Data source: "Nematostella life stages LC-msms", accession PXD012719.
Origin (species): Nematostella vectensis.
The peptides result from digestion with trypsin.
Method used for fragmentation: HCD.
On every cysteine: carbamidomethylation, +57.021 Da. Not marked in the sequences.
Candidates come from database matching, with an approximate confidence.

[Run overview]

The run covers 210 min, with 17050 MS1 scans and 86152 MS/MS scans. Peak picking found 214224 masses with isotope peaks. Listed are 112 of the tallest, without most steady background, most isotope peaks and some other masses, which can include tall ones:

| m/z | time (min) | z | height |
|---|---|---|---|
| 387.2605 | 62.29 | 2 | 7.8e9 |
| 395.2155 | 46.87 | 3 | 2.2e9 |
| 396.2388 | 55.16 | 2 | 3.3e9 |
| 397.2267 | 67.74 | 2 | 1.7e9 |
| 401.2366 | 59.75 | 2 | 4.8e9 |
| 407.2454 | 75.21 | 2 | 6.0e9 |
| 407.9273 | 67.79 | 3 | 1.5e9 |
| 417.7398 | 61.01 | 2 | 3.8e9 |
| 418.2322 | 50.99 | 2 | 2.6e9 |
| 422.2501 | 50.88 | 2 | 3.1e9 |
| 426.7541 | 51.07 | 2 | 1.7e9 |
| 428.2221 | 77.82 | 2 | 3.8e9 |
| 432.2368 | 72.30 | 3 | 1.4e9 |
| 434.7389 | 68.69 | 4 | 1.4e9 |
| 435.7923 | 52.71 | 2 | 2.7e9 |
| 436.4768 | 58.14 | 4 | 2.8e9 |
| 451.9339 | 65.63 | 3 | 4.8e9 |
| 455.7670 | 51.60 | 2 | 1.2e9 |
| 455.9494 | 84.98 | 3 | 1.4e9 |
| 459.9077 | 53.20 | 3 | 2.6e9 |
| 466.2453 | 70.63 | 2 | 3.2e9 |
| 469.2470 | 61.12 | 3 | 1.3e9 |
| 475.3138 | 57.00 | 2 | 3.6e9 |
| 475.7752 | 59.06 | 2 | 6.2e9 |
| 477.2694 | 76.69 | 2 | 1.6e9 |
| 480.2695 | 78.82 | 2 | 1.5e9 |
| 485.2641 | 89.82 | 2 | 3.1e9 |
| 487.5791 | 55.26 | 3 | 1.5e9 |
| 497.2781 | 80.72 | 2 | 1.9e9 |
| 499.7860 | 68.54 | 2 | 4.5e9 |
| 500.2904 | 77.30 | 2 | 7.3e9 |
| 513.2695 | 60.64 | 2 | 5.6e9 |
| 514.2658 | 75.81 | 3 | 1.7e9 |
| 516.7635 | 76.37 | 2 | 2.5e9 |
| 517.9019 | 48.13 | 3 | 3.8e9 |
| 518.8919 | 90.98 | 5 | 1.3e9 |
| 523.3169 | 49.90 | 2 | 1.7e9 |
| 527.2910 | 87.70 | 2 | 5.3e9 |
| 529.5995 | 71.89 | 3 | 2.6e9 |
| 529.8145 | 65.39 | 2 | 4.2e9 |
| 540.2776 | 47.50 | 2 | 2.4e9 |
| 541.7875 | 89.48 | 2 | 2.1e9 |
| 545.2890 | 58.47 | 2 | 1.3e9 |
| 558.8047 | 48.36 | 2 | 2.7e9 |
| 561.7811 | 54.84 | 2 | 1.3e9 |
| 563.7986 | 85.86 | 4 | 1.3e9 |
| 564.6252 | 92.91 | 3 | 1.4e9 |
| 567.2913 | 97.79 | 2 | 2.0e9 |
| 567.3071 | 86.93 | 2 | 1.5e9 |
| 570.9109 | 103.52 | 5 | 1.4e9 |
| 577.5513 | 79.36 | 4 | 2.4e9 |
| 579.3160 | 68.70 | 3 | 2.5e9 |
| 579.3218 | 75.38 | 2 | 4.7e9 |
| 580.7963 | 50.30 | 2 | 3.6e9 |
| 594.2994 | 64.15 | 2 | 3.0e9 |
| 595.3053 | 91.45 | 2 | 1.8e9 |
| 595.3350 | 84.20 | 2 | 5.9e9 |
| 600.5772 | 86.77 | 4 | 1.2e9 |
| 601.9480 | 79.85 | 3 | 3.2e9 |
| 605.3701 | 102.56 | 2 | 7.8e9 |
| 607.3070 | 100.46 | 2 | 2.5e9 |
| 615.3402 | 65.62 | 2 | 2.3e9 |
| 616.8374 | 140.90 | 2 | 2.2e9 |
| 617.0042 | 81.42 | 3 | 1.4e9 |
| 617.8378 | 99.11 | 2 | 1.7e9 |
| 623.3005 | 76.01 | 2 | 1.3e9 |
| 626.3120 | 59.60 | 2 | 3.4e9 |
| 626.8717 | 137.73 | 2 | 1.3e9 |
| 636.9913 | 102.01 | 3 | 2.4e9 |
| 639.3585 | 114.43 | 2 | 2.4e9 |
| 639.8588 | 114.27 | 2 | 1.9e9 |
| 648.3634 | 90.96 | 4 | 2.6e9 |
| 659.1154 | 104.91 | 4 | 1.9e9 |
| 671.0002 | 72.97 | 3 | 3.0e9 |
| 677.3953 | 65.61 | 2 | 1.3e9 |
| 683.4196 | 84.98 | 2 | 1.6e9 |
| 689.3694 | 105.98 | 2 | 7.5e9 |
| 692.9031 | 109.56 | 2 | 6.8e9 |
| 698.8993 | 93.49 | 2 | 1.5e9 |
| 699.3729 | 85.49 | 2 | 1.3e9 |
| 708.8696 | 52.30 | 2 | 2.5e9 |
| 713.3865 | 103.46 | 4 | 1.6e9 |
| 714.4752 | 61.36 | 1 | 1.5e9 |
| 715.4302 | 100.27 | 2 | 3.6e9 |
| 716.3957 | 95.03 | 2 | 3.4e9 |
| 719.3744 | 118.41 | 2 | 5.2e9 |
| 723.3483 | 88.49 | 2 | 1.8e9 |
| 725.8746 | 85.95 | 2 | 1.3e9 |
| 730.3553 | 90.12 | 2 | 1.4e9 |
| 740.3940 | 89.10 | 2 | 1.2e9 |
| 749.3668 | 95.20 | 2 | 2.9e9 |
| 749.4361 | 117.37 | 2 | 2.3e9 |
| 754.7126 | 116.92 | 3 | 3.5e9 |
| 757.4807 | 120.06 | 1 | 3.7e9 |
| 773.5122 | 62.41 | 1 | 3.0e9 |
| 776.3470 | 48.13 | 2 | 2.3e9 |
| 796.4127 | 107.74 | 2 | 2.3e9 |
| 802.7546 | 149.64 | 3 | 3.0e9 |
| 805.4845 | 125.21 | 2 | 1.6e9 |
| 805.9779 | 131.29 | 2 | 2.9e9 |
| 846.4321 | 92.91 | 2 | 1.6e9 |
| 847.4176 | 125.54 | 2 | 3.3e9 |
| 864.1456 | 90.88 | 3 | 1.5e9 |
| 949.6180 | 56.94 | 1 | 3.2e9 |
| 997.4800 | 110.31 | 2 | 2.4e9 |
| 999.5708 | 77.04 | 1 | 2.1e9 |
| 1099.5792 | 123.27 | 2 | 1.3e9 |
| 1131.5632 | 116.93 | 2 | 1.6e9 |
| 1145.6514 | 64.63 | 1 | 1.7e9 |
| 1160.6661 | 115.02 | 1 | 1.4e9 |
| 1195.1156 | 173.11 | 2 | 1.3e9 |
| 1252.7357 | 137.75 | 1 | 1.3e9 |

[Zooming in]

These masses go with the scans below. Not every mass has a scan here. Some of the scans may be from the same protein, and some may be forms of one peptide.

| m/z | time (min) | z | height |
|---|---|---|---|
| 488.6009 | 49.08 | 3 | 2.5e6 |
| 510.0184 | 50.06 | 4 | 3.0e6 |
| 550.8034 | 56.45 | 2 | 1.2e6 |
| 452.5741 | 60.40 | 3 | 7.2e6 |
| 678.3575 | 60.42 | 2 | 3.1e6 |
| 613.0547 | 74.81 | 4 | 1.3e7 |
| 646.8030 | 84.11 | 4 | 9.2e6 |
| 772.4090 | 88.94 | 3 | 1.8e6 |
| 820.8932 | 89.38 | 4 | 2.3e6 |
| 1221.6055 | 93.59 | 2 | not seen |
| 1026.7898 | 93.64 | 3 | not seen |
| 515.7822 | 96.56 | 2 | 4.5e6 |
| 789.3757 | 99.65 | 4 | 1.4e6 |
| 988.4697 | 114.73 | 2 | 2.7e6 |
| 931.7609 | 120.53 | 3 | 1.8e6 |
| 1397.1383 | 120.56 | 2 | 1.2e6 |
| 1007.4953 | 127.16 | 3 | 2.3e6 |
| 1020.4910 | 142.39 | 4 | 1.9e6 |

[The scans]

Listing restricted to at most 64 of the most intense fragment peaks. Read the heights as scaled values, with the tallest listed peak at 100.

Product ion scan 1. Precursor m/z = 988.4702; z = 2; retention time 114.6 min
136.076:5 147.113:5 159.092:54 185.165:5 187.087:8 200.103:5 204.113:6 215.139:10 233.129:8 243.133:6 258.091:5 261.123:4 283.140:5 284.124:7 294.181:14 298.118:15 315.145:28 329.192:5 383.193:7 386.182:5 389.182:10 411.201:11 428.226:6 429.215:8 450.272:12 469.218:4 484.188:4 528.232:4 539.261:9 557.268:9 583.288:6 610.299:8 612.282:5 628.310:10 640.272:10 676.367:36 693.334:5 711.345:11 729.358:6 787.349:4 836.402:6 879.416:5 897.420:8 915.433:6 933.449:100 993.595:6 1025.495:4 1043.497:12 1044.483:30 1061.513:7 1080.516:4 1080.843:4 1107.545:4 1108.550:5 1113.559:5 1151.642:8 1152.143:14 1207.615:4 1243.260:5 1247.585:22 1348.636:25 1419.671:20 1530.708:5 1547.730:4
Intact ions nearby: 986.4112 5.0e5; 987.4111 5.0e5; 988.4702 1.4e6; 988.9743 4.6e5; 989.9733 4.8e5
Peptide: ELWQATWQPCPEGVFK
P(correct): 99%
From: Eukaryotic translation initiation factor 2A (NEMVEDRAFT_v1g243561, A7S8G4)
Assignments:
136.076 5 unassigned
147.113 5 y1
159.092 54 imm W
185.165 5 unassigned
187.087 8 unassigned
200.103 5 int QA
204.113 6 unassigned
215.139 10 a2
233.129 8 unassigned
243.133 6 b2
258.091 5 int PC
261.123 4 unassigned
283.140 5 unassigned
284.124 7 int PEG
294.181 14 y2
298.118 15 unassigned
315.145 28 int WQ
329.192 5 unassigned
383.193 7 int PEGV
386.182 5 int WQA
389.182 10 unassigned
411.201 11 b3-H2O
428.226 6 unassigned
429.215 8 b3
450.272 12 y4
469.218 4 unassigned
484.188 4 int PCPE
528.232 4 unassigned
539.261 9 b4-H2O
557.268 9 b4
583.288 6 unassigned
610.299 8 b5-H2O
612.282 5 unassigned
628.310 10 b5
640.272 10 int PCPEGV
676.367 36 y6
693.334 5 unassigned
711.345 11 b6-H2O
729.358 6 b6
787.349 4 unassigned
836.402 6 y7
879.416 5 unassigned
897.420 8 b7-H2O
915.433 6 b7
933.449 100 y8
993.595 6 unassigned
1025.495 4 b8-H2O
1043.497 12 b8
1044.483 30 y9-NH3
1061.513 7 y9
1080.516 4 unassigned
1080.843 4 unassigned
1107.545 4 unassigned
1108.550 5 unassigned
1113.559 5 unassigned
1151.642 8 unassigned
1152.143 14 unassigned
1207.615 4 unassigned
1243.260 5 unassigned
1247.585 22 y10
1348.636 25 y11
1419.671 20 y12
1530.708 5 y13-NH3
1547.730 4 y13

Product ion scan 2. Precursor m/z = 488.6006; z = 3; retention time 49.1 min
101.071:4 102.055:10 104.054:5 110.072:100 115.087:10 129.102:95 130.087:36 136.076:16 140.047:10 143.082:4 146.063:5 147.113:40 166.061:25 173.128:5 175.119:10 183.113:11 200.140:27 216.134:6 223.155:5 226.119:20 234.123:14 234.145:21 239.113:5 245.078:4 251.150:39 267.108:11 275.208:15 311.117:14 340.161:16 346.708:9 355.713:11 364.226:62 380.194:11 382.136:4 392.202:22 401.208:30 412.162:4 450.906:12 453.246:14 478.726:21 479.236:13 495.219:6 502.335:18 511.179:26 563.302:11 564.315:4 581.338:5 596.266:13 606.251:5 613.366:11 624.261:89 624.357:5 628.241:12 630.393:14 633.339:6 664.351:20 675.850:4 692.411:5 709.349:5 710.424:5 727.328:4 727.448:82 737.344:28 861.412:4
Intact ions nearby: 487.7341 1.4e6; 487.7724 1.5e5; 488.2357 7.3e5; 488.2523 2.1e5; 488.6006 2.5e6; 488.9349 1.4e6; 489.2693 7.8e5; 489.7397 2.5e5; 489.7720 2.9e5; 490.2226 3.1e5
Peptide: IHEDELPQNLKK
P(correct): 99%
From: Eukaryotic translation initiation factor 2A (NEMVEDRAFT_v1g243561, A7S8G4)
Assignments:
101.071 4 imm Q
102.055 10 imm E
104.054 5 unassigned
110.072 100 imm H
115.087 10 unassigned
129.102 95 y1-H2O
130.087 36 y1-NH3
136.076 16 unassigned
140.047 10 unassigned
143.082 4 unassigned
146.063 5 unassigned
147.113 40 y1
166.061 25 unassigned
173.128 5 unassigned
175.119 10 unassigned
183.113 11 unassigned
200.140 27 unassigned
216.134 6 unassigned
223.155 5 a2
226.119 20 int PQ
234.123 14 unassigned
234.145 21 unassigned
239.113 5 int HE-CO
245.078 4 int ED
251.150 39 b2
267.108 11 int HE
275.208 15 y2
311.117 14 unassigned
340.161 16 int PQN
346.708 9 unassigned
355.713 11 y6-NH3²⁺
364.226 62 y6²⁺
380.194 11 b3
382.136 4 int HED
392.202 22 unassigned
401.208 30 unassigned
412.162 4 unassigned
450.906 12 y11³⁺
453.246 14 int LPQN
478.726 21 unassigned
479.236 13 unassigned
495.219 6 b4
502.335 18 y4
511.179 26 int HEDE
563.302 11 unassigned
564.315 4 unassigned
581.338 5 int PQNLK
596.266 13 a5
606.251 5 b5-H2O
613.366 11 y5-NH3
624.261 89 b5
624.357 5 unassigned
628.241 12 unassigned
630.393 14 y5
633.339 6 unassigned
664.351 20 unassigned
675.850 4 y11²⁺
692.411 5 unassigned
709.349 5 a6
710.424 5 y6-NH3
727.328 4 unassigned
727.448 82 y6
737.344 28 b6
861.412 4 unassigned

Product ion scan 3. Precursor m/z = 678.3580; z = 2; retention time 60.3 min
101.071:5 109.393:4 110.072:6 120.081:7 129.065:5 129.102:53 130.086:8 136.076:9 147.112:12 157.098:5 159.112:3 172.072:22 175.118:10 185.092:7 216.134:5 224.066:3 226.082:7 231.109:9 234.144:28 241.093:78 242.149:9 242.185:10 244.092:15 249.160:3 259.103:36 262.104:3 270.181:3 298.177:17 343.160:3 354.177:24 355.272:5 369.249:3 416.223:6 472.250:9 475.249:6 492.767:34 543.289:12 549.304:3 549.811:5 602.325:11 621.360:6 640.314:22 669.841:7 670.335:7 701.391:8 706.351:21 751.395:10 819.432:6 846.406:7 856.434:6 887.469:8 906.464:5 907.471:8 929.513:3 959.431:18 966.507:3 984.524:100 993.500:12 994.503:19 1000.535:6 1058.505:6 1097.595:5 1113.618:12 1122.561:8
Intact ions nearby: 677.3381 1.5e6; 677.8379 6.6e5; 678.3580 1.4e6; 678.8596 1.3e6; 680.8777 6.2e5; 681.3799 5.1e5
Peptide: NGSLPWVRPDSK
P(correct): 99%
From: S-adenosylmethionine synthase (NEMVEDRAFT_v1g233095, A7SEP6)
Assignments:
101.071 5 unassigned
109.393 4 unassigned
110.072 6 unassigned
120.081 7 unassigned
129.065 5 unassigned
129.102 53 y1-H2O
130.086 8 y1-NH3
136.076 9 unassigned
147.112 12 y1
157.098 5 unassigned
159.112 3 unassigned
172.072 22 b2
175.118 10 unassigned
185.092 7 unassigned
216.134 5 y2-H2O
224.066 3 unassigned
226.082 7 unassigned
231.109 9 a3
234.144 28 y2
241.093 78 b3-H2O
242.149 9 unassigned
242.185 10 unassigned
244.092 15 unassigned
249.160 3 unassigned
259.103 36 b3
262.104 3 unassigned
270.181 3 unassigned
298.177 17 int SLP
343.160 3 unassigned
354.177 24 b4-H2O
355.272 5 unassigned
369.249 3 unassigned
416.223 6 unassigned
472.250 9 unassigned
475.249 6 unassigned
492.767 34 y8²⁺
543.289 12 unassigned
549.304 3 y9²⁺
549.811 5 unassigned
602.325 11 y5
621.360 6 unassigned
640.314 22 unassigned
669.841 7 precursor-NH3²⁺
670.335 7 unassigned
701.391 8 y6
706.351 21 unassigned
751.395 10 unassigned
819.432 6 unassigned
846.406 7 unassigned
856.434 6 unassigned
887.469 8 y7
906.464 5 unassigned
907.471 8 unassigned
929.513 3 unassigned
959.431 18 unassigned
966.507 3 y8-H2O
984.524 100 y8
993.500 12 unassigned
994.503 19 unassigned
1000.535 6 unassigned
1058.505 6 unassigned
1097.595 5 y9
1113.618 12 unassigned
1122.561 8 b10
Probable co-eluting peptide: LKLANQLVGEAAK [z=2] - 242.19 b2, 355.27 b3, 475.25 y5, 1000.54 y10, 1113.62 y11

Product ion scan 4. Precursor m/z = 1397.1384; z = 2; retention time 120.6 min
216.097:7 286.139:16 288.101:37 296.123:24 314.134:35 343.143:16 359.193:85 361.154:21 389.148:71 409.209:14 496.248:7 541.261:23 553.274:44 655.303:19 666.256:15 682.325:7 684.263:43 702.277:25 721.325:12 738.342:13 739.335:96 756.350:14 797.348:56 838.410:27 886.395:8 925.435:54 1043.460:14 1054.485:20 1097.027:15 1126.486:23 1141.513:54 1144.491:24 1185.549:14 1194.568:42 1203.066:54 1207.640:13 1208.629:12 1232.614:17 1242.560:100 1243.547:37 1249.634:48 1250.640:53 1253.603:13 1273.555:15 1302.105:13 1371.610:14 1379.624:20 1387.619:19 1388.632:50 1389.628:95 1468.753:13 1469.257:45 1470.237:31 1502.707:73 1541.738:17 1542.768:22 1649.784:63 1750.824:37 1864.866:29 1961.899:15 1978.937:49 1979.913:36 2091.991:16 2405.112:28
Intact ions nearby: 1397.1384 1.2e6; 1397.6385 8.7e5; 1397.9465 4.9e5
Peptide: (ac)-MNTPDTLNNTFLFTSESVGEGHPDK
P(correct): 99%
From: S-adenosylmethionine synthase (NEMVEDRAFT_v1g233095, A7SEP6)
Assignments:
216.097 7 int NT
286.139 16 int VGE
288.101 37 b2
296.123 24 int TPD-H2O
314.134 35 int TPD
343.143 16 unassigned
359.193 85 y3
361.154 21 a3
389.148 71 b3
409.209 14 unassigned
496.248 7 y4
541.261 23 int PDTLN
553.274 44 y5
655.303 19 int PDTLNN
666.256 15 unassigned
682.325 7 y6
684.263 43 b6-H2O
702.277 25 b6
721.325 12 y7-H2O
738.342 13 unassigned
739.335 96 y7
756.350 14 unassigned
797.348 56 b7-H2O
838.410 27 y8
886.395 8 unassigned
925.435 54 y9
1043.460 14 b9
1054.485 20 y10
1097.027 15 y20²⁺
1126.486 23 b10-H2O
1141.513 54 y11
1144.491 24 b10
1185.549 14 unassigned
1194.568 42 y22-NH3²⁺
1203.066 54 y22²⁺
1207.640 13 unassigned
1208.629 12 unassigned
1232.614 17 unassigned
1242.560 100 y12
1243.547 37 unassigned
1249.634 48 unassigned
1250.640 53 unassigned
1253.603 13 y23²⁺
1273.555 15 b11-H2O
1302.105 13 y24-NH3²⁺
1371.610 14 y13-H2O
1379.624 20 unassigned
1387.619 19 b12-NH3
1388.632 50 precursor-NH3²⁺
1389.628 95 y13
1468.753 13 unassigned
1469.257 45 unassigned
1470.237 31 unassigned
1502.707 73 y14
1541.738 17 unassigned
1542.768 22 unassigned
1649.784 63 y15
1750.824 37 y16
1864.866 29 y17
1961.899 15 y18-NH3
1978.937 49 y18
1979.913 36 unassigned
2091.991 16 y19
2405.112 28 y22

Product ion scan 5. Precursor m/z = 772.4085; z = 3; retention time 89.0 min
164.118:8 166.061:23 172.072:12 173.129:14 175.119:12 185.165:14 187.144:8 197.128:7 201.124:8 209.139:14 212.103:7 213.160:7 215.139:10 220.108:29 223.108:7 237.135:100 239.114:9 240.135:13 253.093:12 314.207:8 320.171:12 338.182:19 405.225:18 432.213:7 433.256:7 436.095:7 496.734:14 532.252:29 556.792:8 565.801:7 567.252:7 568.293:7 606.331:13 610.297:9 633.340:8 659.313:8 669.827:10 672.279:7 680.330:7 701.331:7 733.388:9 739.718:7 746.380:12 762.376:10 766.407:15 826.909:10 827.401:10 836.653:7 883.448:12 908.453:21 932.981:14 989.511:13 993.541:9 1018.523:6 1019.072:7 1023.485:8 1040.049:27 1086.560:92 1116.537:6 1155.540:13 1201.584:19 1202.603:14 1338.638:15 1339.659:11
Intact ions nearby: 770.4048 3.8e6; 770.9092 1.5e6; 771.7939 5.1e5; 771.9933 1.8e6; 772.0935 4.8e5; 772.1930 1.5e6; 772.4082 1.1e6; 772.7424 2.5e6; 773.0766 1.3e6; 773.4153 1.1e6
Peptide: VHTIVISVQHDPNIELDVMR
P(correct): 99%
From: S-adenosylmethionine synthase (NEMVEDRAFT_v1g233095, A7SEP6)
Assignments:
164.118 8 unassigned
166.061 23 unassigned
172.072 12 unassigned
173.129 14 int IS-CO
175.119 12 y1
185.165 14 int IV-CO
187.144 8 int TI-CO
197.128 7 int TI-H2O
201.124 8 int IS
209.139 14 a2
212.103 7 int PN
213.160 7 int IV
215.139 10 int TI
220.108 29 unassigned
223.108 7 unassigned
237.135 100 b2
239.114 9 int HT
240.135 13 unassigned
253.093 12 int HD
314.207 8 int TIV
320.171 12 b3-H2O
338.182 19 b3
405.225 18 y3
432.213 7 unassigned
433.256 7 b4-H2O
436.095 7 unassigned
496.734 14 unassigned
532.252 29 unassigned
556.792 8 unassigned
565.801 7 unassigned
567.252 7 unassigned
568.293 7 unassigned
606.331 13 b11-H2O²⁺
610.297 9 unassigned
633.340 8 y5
659.313 8 unassigned
669.827 10 y11²⁺
672.279 7 unassigned
680.330 7 unassigned
701.331 7 unassigned
733.388 9 unassigned
739.718 7 unassigned
746.380 12 unassigned
762.376 10 y6
766.407 15 precursor-H2O³⁺
826.909 10 y14²⁺
827.401 10 unassigned
836.653 7 unassigned
883.448 12 y15²⁺
908.453 21 unassigned
932.981 14 y16²⁺
989.511 13 y8
993.541 9 unassigned
1018.523 6 unassigned
1019.072 7 unassigned
1023.485 8 unassigned
1040.049 27 y18²⁺
1086.560 92 y9
1116.537 6 unassigned
1155.540 13 unassigned
1201.584 19 y10
1202.603 14 unassigned
1338.638 15 y11
1339.659 11 unassigned

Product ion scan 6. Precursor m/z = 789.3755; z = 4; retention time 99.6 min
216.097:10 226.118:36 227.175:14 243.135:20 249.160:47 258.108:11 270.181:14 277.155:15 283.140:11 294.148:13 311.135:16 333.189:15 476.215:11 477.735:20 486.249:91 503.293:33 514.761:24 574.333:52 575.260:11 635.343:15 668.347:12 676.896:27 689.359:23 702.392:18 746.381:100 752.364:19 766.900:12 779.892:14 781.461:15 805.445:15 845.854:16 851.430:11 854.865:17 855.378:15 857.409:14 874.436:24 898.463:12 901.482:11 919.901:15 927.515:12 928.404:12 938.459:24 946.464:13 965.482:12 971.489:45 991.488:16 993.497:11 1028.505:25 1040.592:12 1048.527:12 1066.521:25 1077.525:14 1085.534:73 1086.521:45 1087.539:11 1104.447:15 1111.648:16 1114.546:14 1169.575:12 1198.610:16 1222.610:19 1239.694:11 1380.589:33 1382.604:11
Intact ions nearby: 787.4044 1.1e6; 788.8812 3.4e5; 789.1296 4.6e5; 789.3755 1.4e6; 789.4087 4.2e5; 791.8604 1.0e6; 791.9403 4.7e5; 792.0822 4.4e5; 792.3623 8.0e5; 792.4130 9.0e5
Peptide: YIDNDTVYHMQPSGSFVIGGPQGDAGLTGR with an M+2 precursor
P(correct): 90%
From: S-adenosylmethionine synthase (NEMVEDRAFT_v1g233095, A7SEP6)
Assignments:
216.097 10 unassigned
226.118 36 int QP
227.175 14 unassigned
243.135 20 unassigned
249.160 47 a2
258.108 11 unassigned
270.181 14 int VIG
277.155 15 b2
283.140 11 int GPQ
294.148 13 unassigned
311.135 16 unassigned
333.189 15 y3
476.215 11 int PSGSF
477.735 20 y10-NH3²⁺
486.249 91 y10²⁺
503.293 33 y5
514.761 24 y11²⁺
574.333 52 y6
575.260 11 unassigned
635.343 15 unassigned
668.347 12 unassigned
676.896 27 unassigned
689.359 23 y7
702.392 18 unassigned
746.381 100 y8
752.364 19 unassigned
766.900 12 unassigned
779.892 14 unassigned
781.461 15 unassigned
805.445 15 unassigned
845.854 16 b15-H2O²⁺
851.430 11 unassigned
854.865 17 b15²⁺
855.378 15 unassigned
857.409 14 y9-NH3
874.436 24 y9
898.463 12 unassigned
901.482 11 unassigned
919.901 15 unassigned
927.515 12 unassigned
928.404 12 b16²⁺
938.459 24 unassigned
946.464 13 unassigned
965.482 12 unassigned
971.489 45 y10
991.488 16 unassigned
993.497 11 unassigned
1028.505 25 y11
1040.592 12 unassigned
1048.527 12 unassigned
1066.521 25 unassigned
1077.525 14 unassigned
1085.534 73 y12
1086.521 45 unassigned
1087.539 11 unassigned
1104.447 15 unassigned
1111.648 16 unassigned
1114.546 14 unassigned
1169.575 12 unassigned
1198.610 16 y13
1222.610 19 unassigned
1239.694 11 unassigned
1380.589 33 b11
1382.604 11 unassigned

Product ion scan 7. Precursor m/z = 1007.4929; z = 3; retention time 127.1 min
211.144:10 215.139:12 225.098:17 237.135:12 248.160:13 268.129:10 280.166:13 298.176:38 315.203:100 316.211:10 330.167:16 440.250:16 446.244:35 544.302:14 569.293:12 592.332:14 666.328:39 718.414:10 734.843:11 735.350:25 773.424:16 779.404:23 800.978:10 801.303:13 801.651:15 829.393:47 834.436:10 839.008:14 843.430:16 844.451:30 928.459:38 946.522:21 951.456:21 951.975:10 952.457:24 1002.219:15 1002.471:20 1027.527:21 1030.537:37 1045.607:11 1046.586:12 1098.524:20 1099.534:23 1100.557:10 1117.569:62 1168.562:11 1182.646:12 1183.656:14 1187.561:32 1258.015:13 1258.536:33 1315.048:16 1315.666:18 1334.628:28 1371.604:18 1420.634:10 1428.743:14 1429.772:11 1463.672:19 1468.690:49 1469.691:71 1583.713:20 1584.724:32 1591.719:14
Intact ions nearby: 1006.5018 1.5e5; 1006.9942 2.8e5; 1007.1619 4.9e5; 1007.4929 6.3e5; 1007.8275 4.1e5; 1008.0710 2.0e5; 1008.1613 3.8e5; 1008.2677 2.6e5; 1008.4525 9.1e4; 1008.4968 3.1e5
Peptide: KGPIYDVAWSPTLQEFCVVYGYMPAK with an M+1 precursor
P(correct): 85%
From: Eukaryotic translation initiation factor 2A (NEMVEDRAFT_v1g243561, A7S8G4)
Assignments:
211.144 10 int PI
215.139 12 int TL
225.098 17 unassigned
237.135 12 unassigned
248.160 13 unassigned
268.129 10 unassigned
280.166 13 b5²⁺
298.176 38 y3-NH3
315.203 100 y3
316.211 10 unassigned
330.167 16 unassigned
440.250 16 int PTLQ
446.244 35 y4
544.302 14 unassigned
569.293 12 int PTLQE
592.332 14 unassigned
666.328 39 y6
718.414 10 unassigned
734.843 11 unassigned
735.350 25 unassigned
773.424 16 b7
779.404 23 unassigned
800.978 10 unassigned
801.303 13 unassigned
801.651 15 unassigned
829.393 47 y7
834.436 10 unassigned
839.008 14 unassigned
843.430 16 b15²⁺
844.451 30 b8
928.459 38 y8
946.522 21 unassigned
951.456 21 unassigned
951.975 10 unassigned
952.457 24 unassigned
1002.219 15 unassigned
1002.471 20 unassigned
1027.527 21 y9
1030.537 37 b9
1045.607 11 unassigned
1046.586 12 unassigned
1098.524 20 unassigned
1099.534 23 unassigned
1100.557 10 unassigned
1117.569 62 b10
1168.562 11 unassigned
1182.646 12 unassigned
1183.656 14 unassigned
1187.561 32 y10
1258.015 13 unassigned
1258.536 33 unassigned
1315.048 16 unassigned
1315.666 18 b12
1334.628 28 y11
1371.604 18 unassigned
1420.634 10 unassigned
1428.743 14 b13
1429.772 11 unassigned
1463.672 19 y12
1468.690 49 unassigned
1469.691 71 unassigned
1583.713 20 unassigned
1584.724 32 unassigned
1591.719 14 y13

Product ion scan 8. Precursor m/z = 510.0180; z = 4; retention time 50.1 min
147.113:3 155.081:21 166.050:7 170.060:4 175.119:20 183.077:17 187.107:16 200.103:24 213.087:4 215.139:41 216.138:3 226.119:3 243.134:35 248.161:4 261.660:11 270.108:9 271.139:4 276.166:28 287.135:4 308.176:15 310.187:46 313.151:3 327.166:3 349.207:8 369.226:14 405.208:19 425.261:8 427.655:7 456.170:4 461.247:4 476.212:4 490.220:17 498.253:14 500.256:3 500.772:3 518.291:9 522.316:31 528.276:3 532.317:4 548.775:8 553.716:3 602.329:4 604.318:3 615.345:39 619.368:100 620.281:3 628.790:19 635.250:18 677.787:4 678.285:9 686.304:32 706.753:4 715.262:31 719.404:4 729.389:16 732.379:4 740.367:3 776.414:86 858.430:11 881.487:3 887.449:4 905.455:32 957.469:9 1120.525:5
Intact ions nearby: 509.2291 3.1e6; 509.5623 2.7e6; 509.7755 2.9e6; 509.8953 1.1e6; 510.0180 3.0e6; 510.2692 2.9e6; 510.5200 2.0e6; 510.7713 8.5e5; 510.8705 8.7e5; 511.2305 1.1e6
Peptide: AQATQESKPSGAYVPPHLR
P(correct): 90%
From: Eukaryotic translation initiation factor 2A (NEMVEDRAFT_v1g243561, A7S8G4)
Assignments:
147.113 3 unassigned
155.081 21 unassigned
166.050 7 unassigned
170.060 4 unassigned
175.119 20 y1
183.077 17 b2-NH3
187.107 16 unassigned
200.103 24 b2
213.087 4 unassigned
215.139 41 unassigned
216.138 3 unassigned
226.119 3 unassigned
243.134 35 unassigned
248.161 4 unassigned
261.660 11 y4²⁺
270.108 9 unassigned
271.139 4 b3
276.166 28 unassigned
287.135 4 unassigned
308.176 15 unassigned
310.187 46 y5²⁺
313.151 3 int PSGA
327.166 3 unassigned
349.207 8 unassigned
369.226 14 unassigned
405.208 19 unassigned
425.261 8 y3
427.655 7 unassigned
456.170 4 unassigned
461.247 4 unassigned
476.212 4 int PSGAY
490.220 17 unassigned
498.253 14 unassigned
500.256 3 unassigned
500.772 3 unassigned
518.291 9 unassigned
522.316 31 y4
528.276 3 unassigned
532.317 4 unassigned
548.775 8 unassigned
553.716 3 unassigned
602.329 4 unassigned
604.318 3 unassigned
615.345 39 unassigned
619.368 100 y5
620.281 3 unassigned
628.790 19 unassigned
635.250 18 unassigned
677.787 4 unassigned
678.285 9 unassigned
686.304 32 unassigned
706.753 4 unassigned
715.262 31 unassigned
719.404 4 unassigned
729.389 16 unassigned
732.379 4 unassigned
740.367 3 unassigned
776.414 86 unassigned
858.430 11 unassigned
881.487 3 y7
887.449 4 unassigned
905.455 32 unassigned
957.469 9 unassigned
1120.525 5 unassigned
Probable co-eluting peptide: GPDCTHENPLETR [z=3] - 155.08 b2, 270.11 b3, 276.17 y2, 405.21 y3, 518.29 y4, 615.35 y5, 729.39 y6, 858.43 y7

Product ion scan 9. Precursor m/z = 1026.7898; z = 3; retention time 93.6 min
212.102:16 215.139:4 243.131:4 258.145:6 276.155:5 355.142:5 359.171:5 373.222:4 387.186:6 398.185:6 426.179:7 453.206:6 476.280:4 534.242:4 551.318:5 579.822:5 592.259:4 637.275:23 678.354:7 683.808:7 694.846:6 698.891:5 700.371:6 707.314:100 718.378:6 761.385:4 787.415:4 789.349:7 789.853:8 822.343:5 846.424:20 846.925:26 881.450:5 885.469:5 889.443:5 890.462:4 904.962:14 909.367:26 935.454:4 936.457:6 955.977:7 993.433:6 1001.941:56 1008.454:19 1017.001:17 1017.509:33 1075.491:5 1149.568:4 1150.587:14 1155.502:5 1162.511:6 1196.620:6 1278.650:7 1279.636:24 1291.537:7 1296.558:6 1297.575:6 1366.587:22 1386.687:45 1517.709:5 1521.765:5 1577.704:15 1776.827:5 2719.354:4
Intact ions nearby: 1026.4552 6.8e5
Peptide: GNQGISMVEGTPPCAPNPNFVSDPSSTCR with an M+2 precursor
P(correct): 70%
Could also be: GN(deam)QGISMVEGTPPCAPNPNFVSDPSSTCR with an M+1 precursor, 15%
From: Eukaryotic translation initiation factor 2A (NEMVEDRAFT_v1g243561, A7S8G4)
Assignments for the first candidate:
212.102 16 unassigned
215.139 4 unassigned
243.131 4 unassigned
258.145 6 int GIS
276.155 5 unassigned
355.142 5 int PPC
359.171 5 int PNF
373.222 4 unassigned
387.186 6 int VEGT
398.185 6 unassigned
426.179 7 int PPCA
453.206 6 b5-NH3
476.280 4 unassigned
534.242 4 unassigned
551.318 5 unassigned
579.822 5 unassigned
592.259 4 y5-H2O
637.275 23 int PPCAPN
678.354 7 unassigned
683.808 7 y12²⁺
694.846 6 unassigned
698.891 5 unassigned
700.371 6 unassigned
707.314 100 y6
718.378 6 unassigned
761.385 4 unassigned
787.415 4 unassigned
789.349 7 y14²⁺
789.853 8 y14²⁺ iso1
822.343 5 y7
846.424 20 unassigned
846.925 26 unassigned
881.450 5 unassigned
885.469 5 unassigned
889.443 5 unassigned
890.462 4 unassigned
904.962 14 unassigned
909.367 26 y8
935.454 4 unassigned
936.457 6 unassigned
955.977 7 unassigned
993.433 6 y18-NH3²⁺
1001.941 56 y18²⁺
1008.454 19 y9
1017.001 17 unassigned
1017.509 33 unassigned
1075.491 5 unassigned
1149.568 4 unassigned
1150.587 14 unassigned
1155.502 5 y10
1162.511 6 unassigned
1196.620 6 unassigned
1278.650 7 unassigned
1279.636 24 unassigned
1291.537 7 unassigned
1296.558 6 unassigned
1297.575 6 unassigned
1366.587 22 y12
1386.687 45 unassigned
1517.709 5 unassigned
1521.765 5 unassigned
1577.704 15 y14
1776.827 5 unassigned
2719.354 4 unassigned

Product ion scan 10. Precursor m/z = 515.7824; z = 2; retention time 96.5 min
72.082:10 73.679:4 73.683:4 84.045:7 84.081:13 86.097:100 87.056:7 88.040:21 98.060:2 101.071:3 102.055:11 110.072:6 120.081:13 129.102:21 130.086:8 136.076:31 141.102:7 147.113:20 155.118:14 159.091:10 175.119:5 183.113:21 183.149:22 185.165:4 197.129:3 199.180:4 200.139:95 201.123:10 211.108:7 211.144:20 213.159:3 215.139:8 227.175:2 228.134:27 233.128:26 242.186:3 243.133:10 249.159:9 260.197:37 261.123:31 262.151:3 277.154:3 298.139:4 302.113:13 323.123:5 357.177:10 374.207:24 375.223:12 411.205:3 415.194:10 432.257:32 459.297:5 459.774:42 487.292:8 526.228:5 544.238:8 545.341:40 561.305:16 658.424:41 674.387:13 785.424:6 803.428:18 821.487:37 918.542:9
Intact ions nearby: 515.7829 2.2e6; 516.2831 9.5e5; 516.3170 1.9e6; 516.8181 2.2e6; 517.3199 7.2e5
Peptide: NLEIWDIK
P(correct): 99%
From: Eukaryotic translation initiation factor 2A (NEMVEDRAFT_v1g243561, A7S8G4)
Assignments:
72.082 10 unassigned
73.679 4 unassigned
73.683 4 unassigned
84.045 7 imm E-H2O
84.081 13 imm K-NH3
86.097 100 imm L/I
87.056 7 a1
88.040 21 imm D
98.060 2 unassigned
101.071 3 unassigned
102.055 11 imm E
110.072 6 unassigned
120.081 13 unassigned
129.102 21 y1-H2O
130.086 8 y1-NH3
136.076 31 unassigned
141.102 7 unassigned
147.113 20 y1
155.118 14 unassigned
159.091 10 imm W
175.119 5 unassigned
183.113 21 unassigned
183.149 22 unassigned
185.165 4 unassigned
197.129 3 unassigned
199.180 4 unassigned
200.139 95 a2
201.123 10 unassigned
211.108 7 b2-NH3
211.144 20 unassigned
213.159 3 unassigned
215.139 8 unassigned
227.175 2 unassigned
228.134 27 b2
233.128 26 unassigned
242.186 3 y2-H2O
243.133 10 unassigned
249.159 9 unassigned
260.197 37 y2
261.123 31 unassigned
262.151 3 unassigned
277.154 3 unassigned
298.139 4 unassigned
302.113 13 unassigned
323.123 5 unassigned
357.177 10 b3
374.207 24 unassigned
375.223 12 y3
411.205 3 unassigned
415.194 10 int IWD
432.257 32 unassigned
459.297 5 unassigned
459.774 42 unassigned
487.292 8 unassigned
526.228 5 unassigned
544.238 8 int EIWD
545.341 40 unassigned
561.305 16 y4
658.424 41 unassigned
674.387 13 y5
785.424 6 y6-H2O
803.428 18 y6
821.487 37 unassigned
918.542 9 unassigned
Probable co-eluting peptide: LPYLIGLSR [z=2] - 175.12 y1, 211.14 b2, 262.15 y2, 374.21 b3, 432.26 y4, 487.29 b4, 545.34 y5, 658.42 y6, 821.49 y7, 918.54 y8

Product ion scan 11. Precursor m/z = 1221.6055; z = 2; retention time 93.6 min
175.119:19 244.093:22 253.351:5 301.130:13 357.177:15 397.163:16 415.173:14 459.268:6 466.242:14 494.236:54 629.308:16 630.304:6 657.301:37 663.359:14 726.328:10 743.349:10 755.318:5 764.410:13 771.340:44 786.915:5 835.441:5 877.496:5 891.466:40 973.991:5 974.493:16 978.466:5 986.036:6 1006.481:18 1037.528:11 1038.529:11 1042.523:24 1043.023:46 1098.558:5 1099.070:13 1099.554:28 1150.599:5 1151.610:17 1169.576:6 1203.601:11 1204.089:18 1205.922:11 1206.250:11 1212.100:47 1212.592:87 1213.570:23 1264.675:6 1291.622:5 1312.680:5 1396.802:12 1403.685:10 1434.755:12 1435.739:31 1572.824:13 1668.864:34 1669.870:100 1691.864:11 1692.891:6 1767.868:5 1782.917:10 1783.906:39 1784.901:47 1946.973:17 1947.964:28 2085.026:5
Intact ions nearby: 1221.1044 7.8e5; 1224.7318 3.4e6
Peptide: NEIHYNPHGN(deam)ILCLTGFGNLR with an M+2 precursor
P(correct): 90%
From: Eukaryotic translation initiation factor 2A (NEMVEDRAFT_v1g243561, A7S8G4)
Assignments:
175.119 19 y1
244.093 22 b2
253.351 5 unassigned
301.130 13 int HY
357.177 15 b3
397.163 16 unassigned
415.173 14 int HYN
459.268 6 y4
466.242 14 a4
494.236 54 b4
629.308 16 a5
630.304 6 unassigned
657.301 37 b5
663.359 14 y6
726.328 10 unassigned
743.349 10 a6
755.318 5 unassigned
764.410 13 y7
771.340 44 b6
786.915 5 y14²⁺
835.441 5 y15²⁺
877.496 5 y8
891.466 40 unassigned
973.991 5 y17²⁺
974.493 16 y17²⁺ iso1
978.466 5 unassigned
986.036 6 unassigned
1006.481 18 unassigned
1037.528 11 y9
1038.529 11 y9 iso1
1042.523 24 y18²⁺
1043.023 46 y18²⁺ iso1
1098.558 5 unassigned
1099.070 13 y19²⁺
1099.554 28 unassigned
1150.599 5 y10
1151.610 17 y10 iso1
1169.576 6 unassigned
1203.601 11 unassigned
1204.089 18 unassigned
1205.922 11 unassigned
1206.250 11 unassigned
1212.100 47 precursor-NH3²⁺
1212.592 87 precursor-NH3²⁺ iso1
1213.570 23 unassigned
1264.675 6 unassigned
1291.622 5 unassigned
1312.680 5 unassigned
1396.802 12 unassigned
1403.685 10 b12
1434.755 12 unassigned
1435.739 31 y13
1572.824 13 y14
1668.864 34 unassigned
1669.870 100 y15
1691.864 11 unassigned
1692.891 6 unassigned
1767.868 5 unassigned
1782.917 10 unassigned
1783.906 39 y16
1784.901 47 y16 iso1
1946.973 17 y17
1947.964 28 y17 iso1
2085.026 5 unassigned

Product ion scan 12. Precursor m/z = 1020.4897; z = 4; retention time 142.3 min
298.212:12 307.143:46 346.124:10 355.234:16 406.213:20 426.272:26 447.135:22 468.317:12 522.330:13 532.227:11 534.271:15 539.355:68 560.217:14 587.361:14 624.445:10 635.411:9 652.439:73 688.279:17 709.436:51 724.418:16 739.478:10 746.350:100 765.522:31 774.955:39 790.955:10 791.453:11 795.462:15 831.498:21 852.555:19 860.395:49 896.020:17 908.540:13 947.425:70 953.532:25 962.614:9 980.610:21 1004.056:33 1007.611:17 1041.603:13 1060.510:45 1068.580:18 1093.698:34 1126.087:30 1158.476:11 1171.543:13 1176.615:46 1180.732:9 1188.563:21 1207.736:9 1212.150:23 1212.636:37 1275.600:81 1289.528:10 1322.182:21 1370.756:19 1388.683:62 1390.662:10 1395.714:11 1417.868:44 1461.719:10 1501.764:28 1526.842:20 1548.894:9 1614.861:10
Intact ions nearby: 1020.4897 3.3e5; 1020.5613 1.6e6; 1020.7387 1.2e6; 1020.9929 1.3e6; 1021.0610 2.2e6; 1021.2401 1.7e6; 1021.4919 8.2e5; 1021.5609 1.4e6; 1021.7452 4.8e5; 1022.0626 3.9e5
Peptide: SDEDLGAGDQGLMFGYATDETDELMPLTVVLAHGLNKR
P(correct): 99%
From: S-adenosylmethionine synthase (NEMVEDRAFT_v1g233095, A7SEP6)
Assignments:
298.212 12 unassigned
307.143 46 unassigned
346.124 10 int TDE
355.234 16 unassigned
406.213 20 unassigned
426.272 26 unassigned
447.135 22 b4
468.317 12 unassigned
522.330 13 unassigned
532.227 11 a5
534.271 15 unassigned
539.355 68 unassigned
560.217 14 b5
587.361 14 y5
624.445 10 unassigned
635.411 9 unassigned
652.439 73 unassigned
688.279 17 b7
709.436 51 y13²⁺
724.418 16 y6
739.478 10 unassigned
746.350 100 unassigned
765.522 31 unassigned
774.955 39 y14²⁺
790.955 10 unassigned
791.453 11 unassigned
795.462 15 y7
831.498 21 y15²⁺
852.555 19 unassigned
860.395 49 unassigned
896.020 17 y16²⁺
908.540 13 y8
947.425 70 unassigned
953.532 25 y17²⁺
962.614 9 unassigned
980.610 21 unassigned
1004.056 33 y18²⁺
1007.611 17 y9
1041.603 13 unassigned
1060.510 45 unassigned
1068.580 18 y19²⁺
1093.698 34 unassigned
1126.087 30 y20²⁺
1158.476 11 b12
1171.543 13 unassigned
1176.615 46 y21²⁺
1180.732 9 unassigned
1188.563 21 unassigned
1207.736 9 y11
1212.150 23 y22²⁺
1212.636 37 unassigned
1275.600 81 unassigned
1289.528 10 b13
1322.182 21 y24²⁺
1370.756 19 unassigned
1388.683 62 unassigned
1390.662 10 unassigned
1395.714 11 y25²⁺
1417.868 44 y13
1461.719 10 unassigned
1501.764 28 unassigned
1526.842 20 unassigned
1548.894 9 y14
1614.861 10 unassigned
Probable co-eluting peptide: AIIQLILSQLSNPDQVCK [z=2] - 298.21 b3, 307.14 y2, 406.21 y3, 426.27 b4, 534.27 y4, 539.36 b5, 652.44 b6, 746.35 y6, 765.52 b7, 852.56 b8, 860.40 y7, 947.43 y8, 980.61 b9, 1060.51 y9, 1093.70 b10, 1180.73 b11, 1188.56 y10, 1275.60 y11, 1388.68 y12, 1501.76 y13, 1614.86 y14

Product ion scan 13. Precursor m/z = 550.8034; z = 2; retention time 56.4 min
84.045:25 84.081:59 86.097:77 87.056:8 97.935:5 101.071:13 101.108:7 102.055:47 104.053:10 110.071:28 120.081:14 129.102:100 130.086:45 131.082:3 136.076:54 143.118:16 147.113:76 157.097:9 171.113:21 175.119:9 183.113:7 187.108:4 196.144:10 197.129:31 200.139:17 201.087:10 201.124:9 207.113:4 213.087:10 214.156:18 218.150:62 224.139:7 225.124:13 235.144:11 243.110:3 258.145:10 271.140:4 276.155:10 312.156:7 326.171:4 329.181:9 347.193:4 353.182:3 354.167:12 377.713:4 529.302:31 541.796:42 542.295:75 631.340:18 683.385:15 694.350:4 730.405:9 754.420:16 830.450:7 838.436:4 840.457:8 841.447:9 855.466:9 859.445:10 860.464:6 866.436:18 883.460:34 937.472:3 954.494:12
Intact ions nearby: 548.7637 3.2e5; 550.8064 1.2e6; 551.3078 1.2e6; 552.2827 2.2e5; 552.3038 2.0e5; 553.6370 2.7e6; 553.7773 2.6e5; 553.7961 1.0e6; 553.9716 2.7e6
Peptide: QLEVNQLEK
P(correct): 99%
From: Eukaryotic translation initiation factor 2A (NEMVEDRAFT_v1g243561, A7S8G4)
Assignments:
84.045 25 imm E-H2O
84.081 59 imm K-NH3
86.097 77 imm L/I
87.056 8 imm N
97.935 5 unassigned
101.071 13 a1
101.108 7 imm K
102.055 47 imm E
104.053 10 unassigned
110.071 28 unassigned
120.081 14 unassigned
129.102 100 y1-H2O
130.086 45 y1-NH3
131.082 3 unassigned
136.076 54 unassigned
143.118 16 unassigned
147.113 76 y1
157.097 9 unassigned
171.113 21 unassigned
175.119 9 unassigned
183.113 7 unassigned
187.108 4 unassigned
196.144 10 unassigned
197.129 31 unassigned
200.139 17 unassigned
201.087 10 unassigned
201.124 9 unassigned
207.113 4 unassigned
213.087 10 unassigned
214.156 18 a2
218.150 62 unassigned
224.139 7 b2-H2O
225.124 13 b2-NH3
235.144 11 unassigned
243.110 3 unassigned
258.145 10 y2-H2O
271.140 4 unassigned
276.155 10 y2
312.156 7 unassigned
326.171 4 unassigned
329.181 9 unassigned
347.193 4 unassigned
353.182 3 b3-H2O
354.167 12 b3-NH3
377.713 4 unassigned
529.302 31 unassigned
541.796 42 precursor-H2O²⁺
542.295 75 precursor-NH3²⁺
631.340 18 y5
683.385 15 unassigned
694.350 4 b6-H2O
730.405 9 y6
754.420 16 unassigned
830.450 7 unassigned
838.436 4 unassigned
840.457 8 unassigned
841.447 9 y7-H2O
855.466 9 unassigned
859.445 10 y7
860.464 6 unassigned
866.436 18 unassigned
883.460 34 unassigned
937.472 3 b8-NH3
954.494 12 b8

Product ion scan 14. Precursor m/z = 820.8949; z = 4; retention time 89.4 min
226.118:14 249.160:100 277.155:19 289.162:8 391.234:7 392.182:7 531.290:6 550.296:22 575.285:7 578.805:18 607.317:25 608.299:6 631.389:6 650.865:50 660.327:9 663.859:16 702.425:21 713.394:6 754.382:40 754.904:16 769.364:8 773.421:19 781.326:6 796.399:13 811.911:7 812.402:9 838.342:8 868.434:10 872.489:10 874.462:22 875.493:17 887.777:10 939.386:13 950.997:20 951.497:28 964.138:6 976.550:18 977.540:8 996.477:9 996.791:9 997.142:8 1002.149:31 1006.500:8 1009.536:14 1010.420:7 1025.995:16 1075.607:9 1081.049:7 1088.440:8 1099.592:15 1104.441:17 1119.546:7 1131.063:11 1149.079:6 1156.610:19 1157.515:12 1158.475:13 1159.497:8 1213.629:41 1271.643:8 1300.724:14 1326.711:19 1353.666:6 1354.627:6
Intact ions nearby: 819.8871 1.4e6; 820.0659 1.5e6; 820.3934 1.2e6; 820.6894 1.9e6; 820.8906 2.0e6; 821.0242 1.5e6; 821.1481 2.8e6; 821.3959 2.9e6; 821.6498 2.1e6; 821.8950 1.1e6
Peptide: YIDNDTVYHMQPSGSFVIGGPQGDAGLTGRK
P(correct): 90%
From: S-adenosylmethionine synthase (NEMVEDRAFT_v1g233095, A7SEP6)
Assignments:
226.118 14 int QP
249.160 100 a2
277.155 19 b2
289.162 8 unassigned
391.234 7 unassigned
392.182 7 b3
531.290 6 unassigned
550.296 22 y11²⁺
575.285 7 int PSGSFV
578.805 18 y12²⁺
607.317 25 y13²⁺
608.299 6 unassigned
631.389 6 y6
650.865 50 unassigned
660.327 9 unassigned
663.859 16 y14²⁺
702.425 21 y7
713.394 6 y15²⁺
754.382 40 unassigned
754.904 16 unassigned
769.364 8 unassigned
773.421 19 unassigned
781.326 6 unassigned
796.399 13 unassigned
811.911 7 unassigned
812.402 9 unassigned
838.342 8 unassigned
868.434 10 unassigned
872.489 10 unassigned
874.462 22 unassigned
875.493 17 unassigned
887.777 10 unassigned
939.386 13 unassigned
950.997 20 y20²⁺
951.497 28 y20²⁺ iso1
964.138 6 unassigned
976.550 18 unassigned
977.540 8 unassigned
996.477 9 unassigned
996.791 9 unassigned
997.142 8 unassigned
1002.149 31 y29³⁺
1006.500 8 unassigned
1009.536 14 unassigned
1010.420 7 unassigned
1025.995 16 unassigned
1075.607 9 unassigned
1081.049 7 unassigned
1088.440 8 unassigned
1099.592 15 y11
1104.441 17 unassigned
1119.546 7 unassigned
1131.063 11 unassigned
1149.079 6 y23²⁺
1156.610 19 y12
1157.515 12 unassigned
1158.475 13 unassigned
1159.497 8 unassigned
1213.629 41 y13
1271.643 8 y25-NH3²⁺
1300.724 14 unassigned
1326.711 19 y14
1353.666 6 unassigned
1354.627 6 unassigned
Probable co-eluting peptide: AGLQDFHVIEIENR [z=2] - 289.16 y2, 531.29 y4, 660.33 y5, 769.36 b7, 868.43 b8, 872.49 y7, 1009.54 y8

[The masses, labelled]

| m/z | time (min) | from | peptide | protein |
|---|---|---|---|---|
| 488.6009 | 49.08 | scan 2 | IHEDELPQNLKK | Eukaryotic translation initiation factor 2A (A7S8G4) |
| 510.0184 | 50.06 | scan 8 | AQATQESKPSGAYVPPHLR | Eukaryotic translation initiation factor 2A (A7S8G4) |
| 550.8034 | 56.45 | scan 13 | QLEVNQLEK | Eukaryotic translation initiation factor 2A (A7S8G4) |
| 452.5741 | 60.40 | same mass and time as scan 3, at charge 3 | NGSLPWVRPDSK | S-adenosylmethionine synthase (A7SEP6) |
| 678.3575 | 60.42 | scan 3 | NGSLPWVRPDSK | S-adenosylmethionine synthase (A7SEP6) |
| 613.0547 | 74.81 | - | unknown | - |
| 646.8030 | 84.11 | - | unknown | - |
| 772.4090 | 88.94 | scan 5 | VHTIVISVQHDPNIELDVMR | S-adenosylmethionine synthase (A7SEP6) |
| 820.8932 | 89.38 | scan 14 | YIDNDTVYHMQPSGSFVIGGPQGDAGLTGRK | S-adenosylmethionine synthase (A7SEP6) |
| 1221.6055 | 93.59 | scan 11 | NEIHYNPHGN(deam)ILCLTGFGNLR with an M+2 precursor | Eukaryotic translation initiation factor 2A (A7S8G4) |
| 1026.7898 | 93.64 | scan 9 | GNQGISMVEGTPPCAPNPNFVSDPSSTCR with an M+2 precursor (uncertain) | Eukaryotic translation initiation factor 2A (A7S8G4) |
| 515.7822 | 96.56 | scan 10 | NLEIWDIK | Eukaryotic translation initiation factor 2A (A7S8G4) |
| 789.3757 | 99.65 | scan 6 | YIDNDTVYHMQPSGSFVIGGPQGDAGLTGR with an M+2 precursor | S-adenosylmethionine synthase (A7SEP6) |
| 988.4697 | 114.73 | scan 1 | ELWQATWQPCPEGVFK | Eukaryotic translation initiation factor 2A (A7S8G4) |
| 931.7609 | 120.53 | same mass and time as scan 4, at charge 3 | (ac)-MNTPDTLNNTFLFTSESVGEGHPDK | S-adenosylmethionine synthase (A7SEP6) |
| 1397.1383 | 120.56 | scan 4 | (ac)-MNTPDTLNNTFLFTSESVGEGHPDK | S-adenosylmethionine synthase (A7SEP6) |
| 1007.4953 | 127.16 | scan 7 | KGPIYDVAWSPTLQEFCVVYGYMPAK with an M+1 precursor | Eukaryotic translation initiation factor 2A (A7S8G4) |
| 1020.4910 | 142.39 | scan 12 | SDEDLGAGDQGLMFGYATDETDELMPLTVVLAHGLNKR | S-adenosylmethionine synthase (A7SEP6) |

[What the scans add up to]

- Scans 1, 2, 7, 8, 9, 10, 11 and 13: 8 peptides of Eukaryotic translation initiation factor 2A (NEMVEDRAFT_v1g243561, A7S8G4). These scans cover residues 12-40, 108-115, 273-298, 318-338, 404-419, 427-445, 456-467 and 546-554 of its 572 residues.
- Scans 3, 4, 5, 6, 12 and 14: 6 peptides of S-adenosylmethionine synthase (NEMVEDRAFT_v1g233095, A7SEP6). These scans cover residues 1-25, 119-156, 163-174, 193-212 and 228-258 of its 406 residues.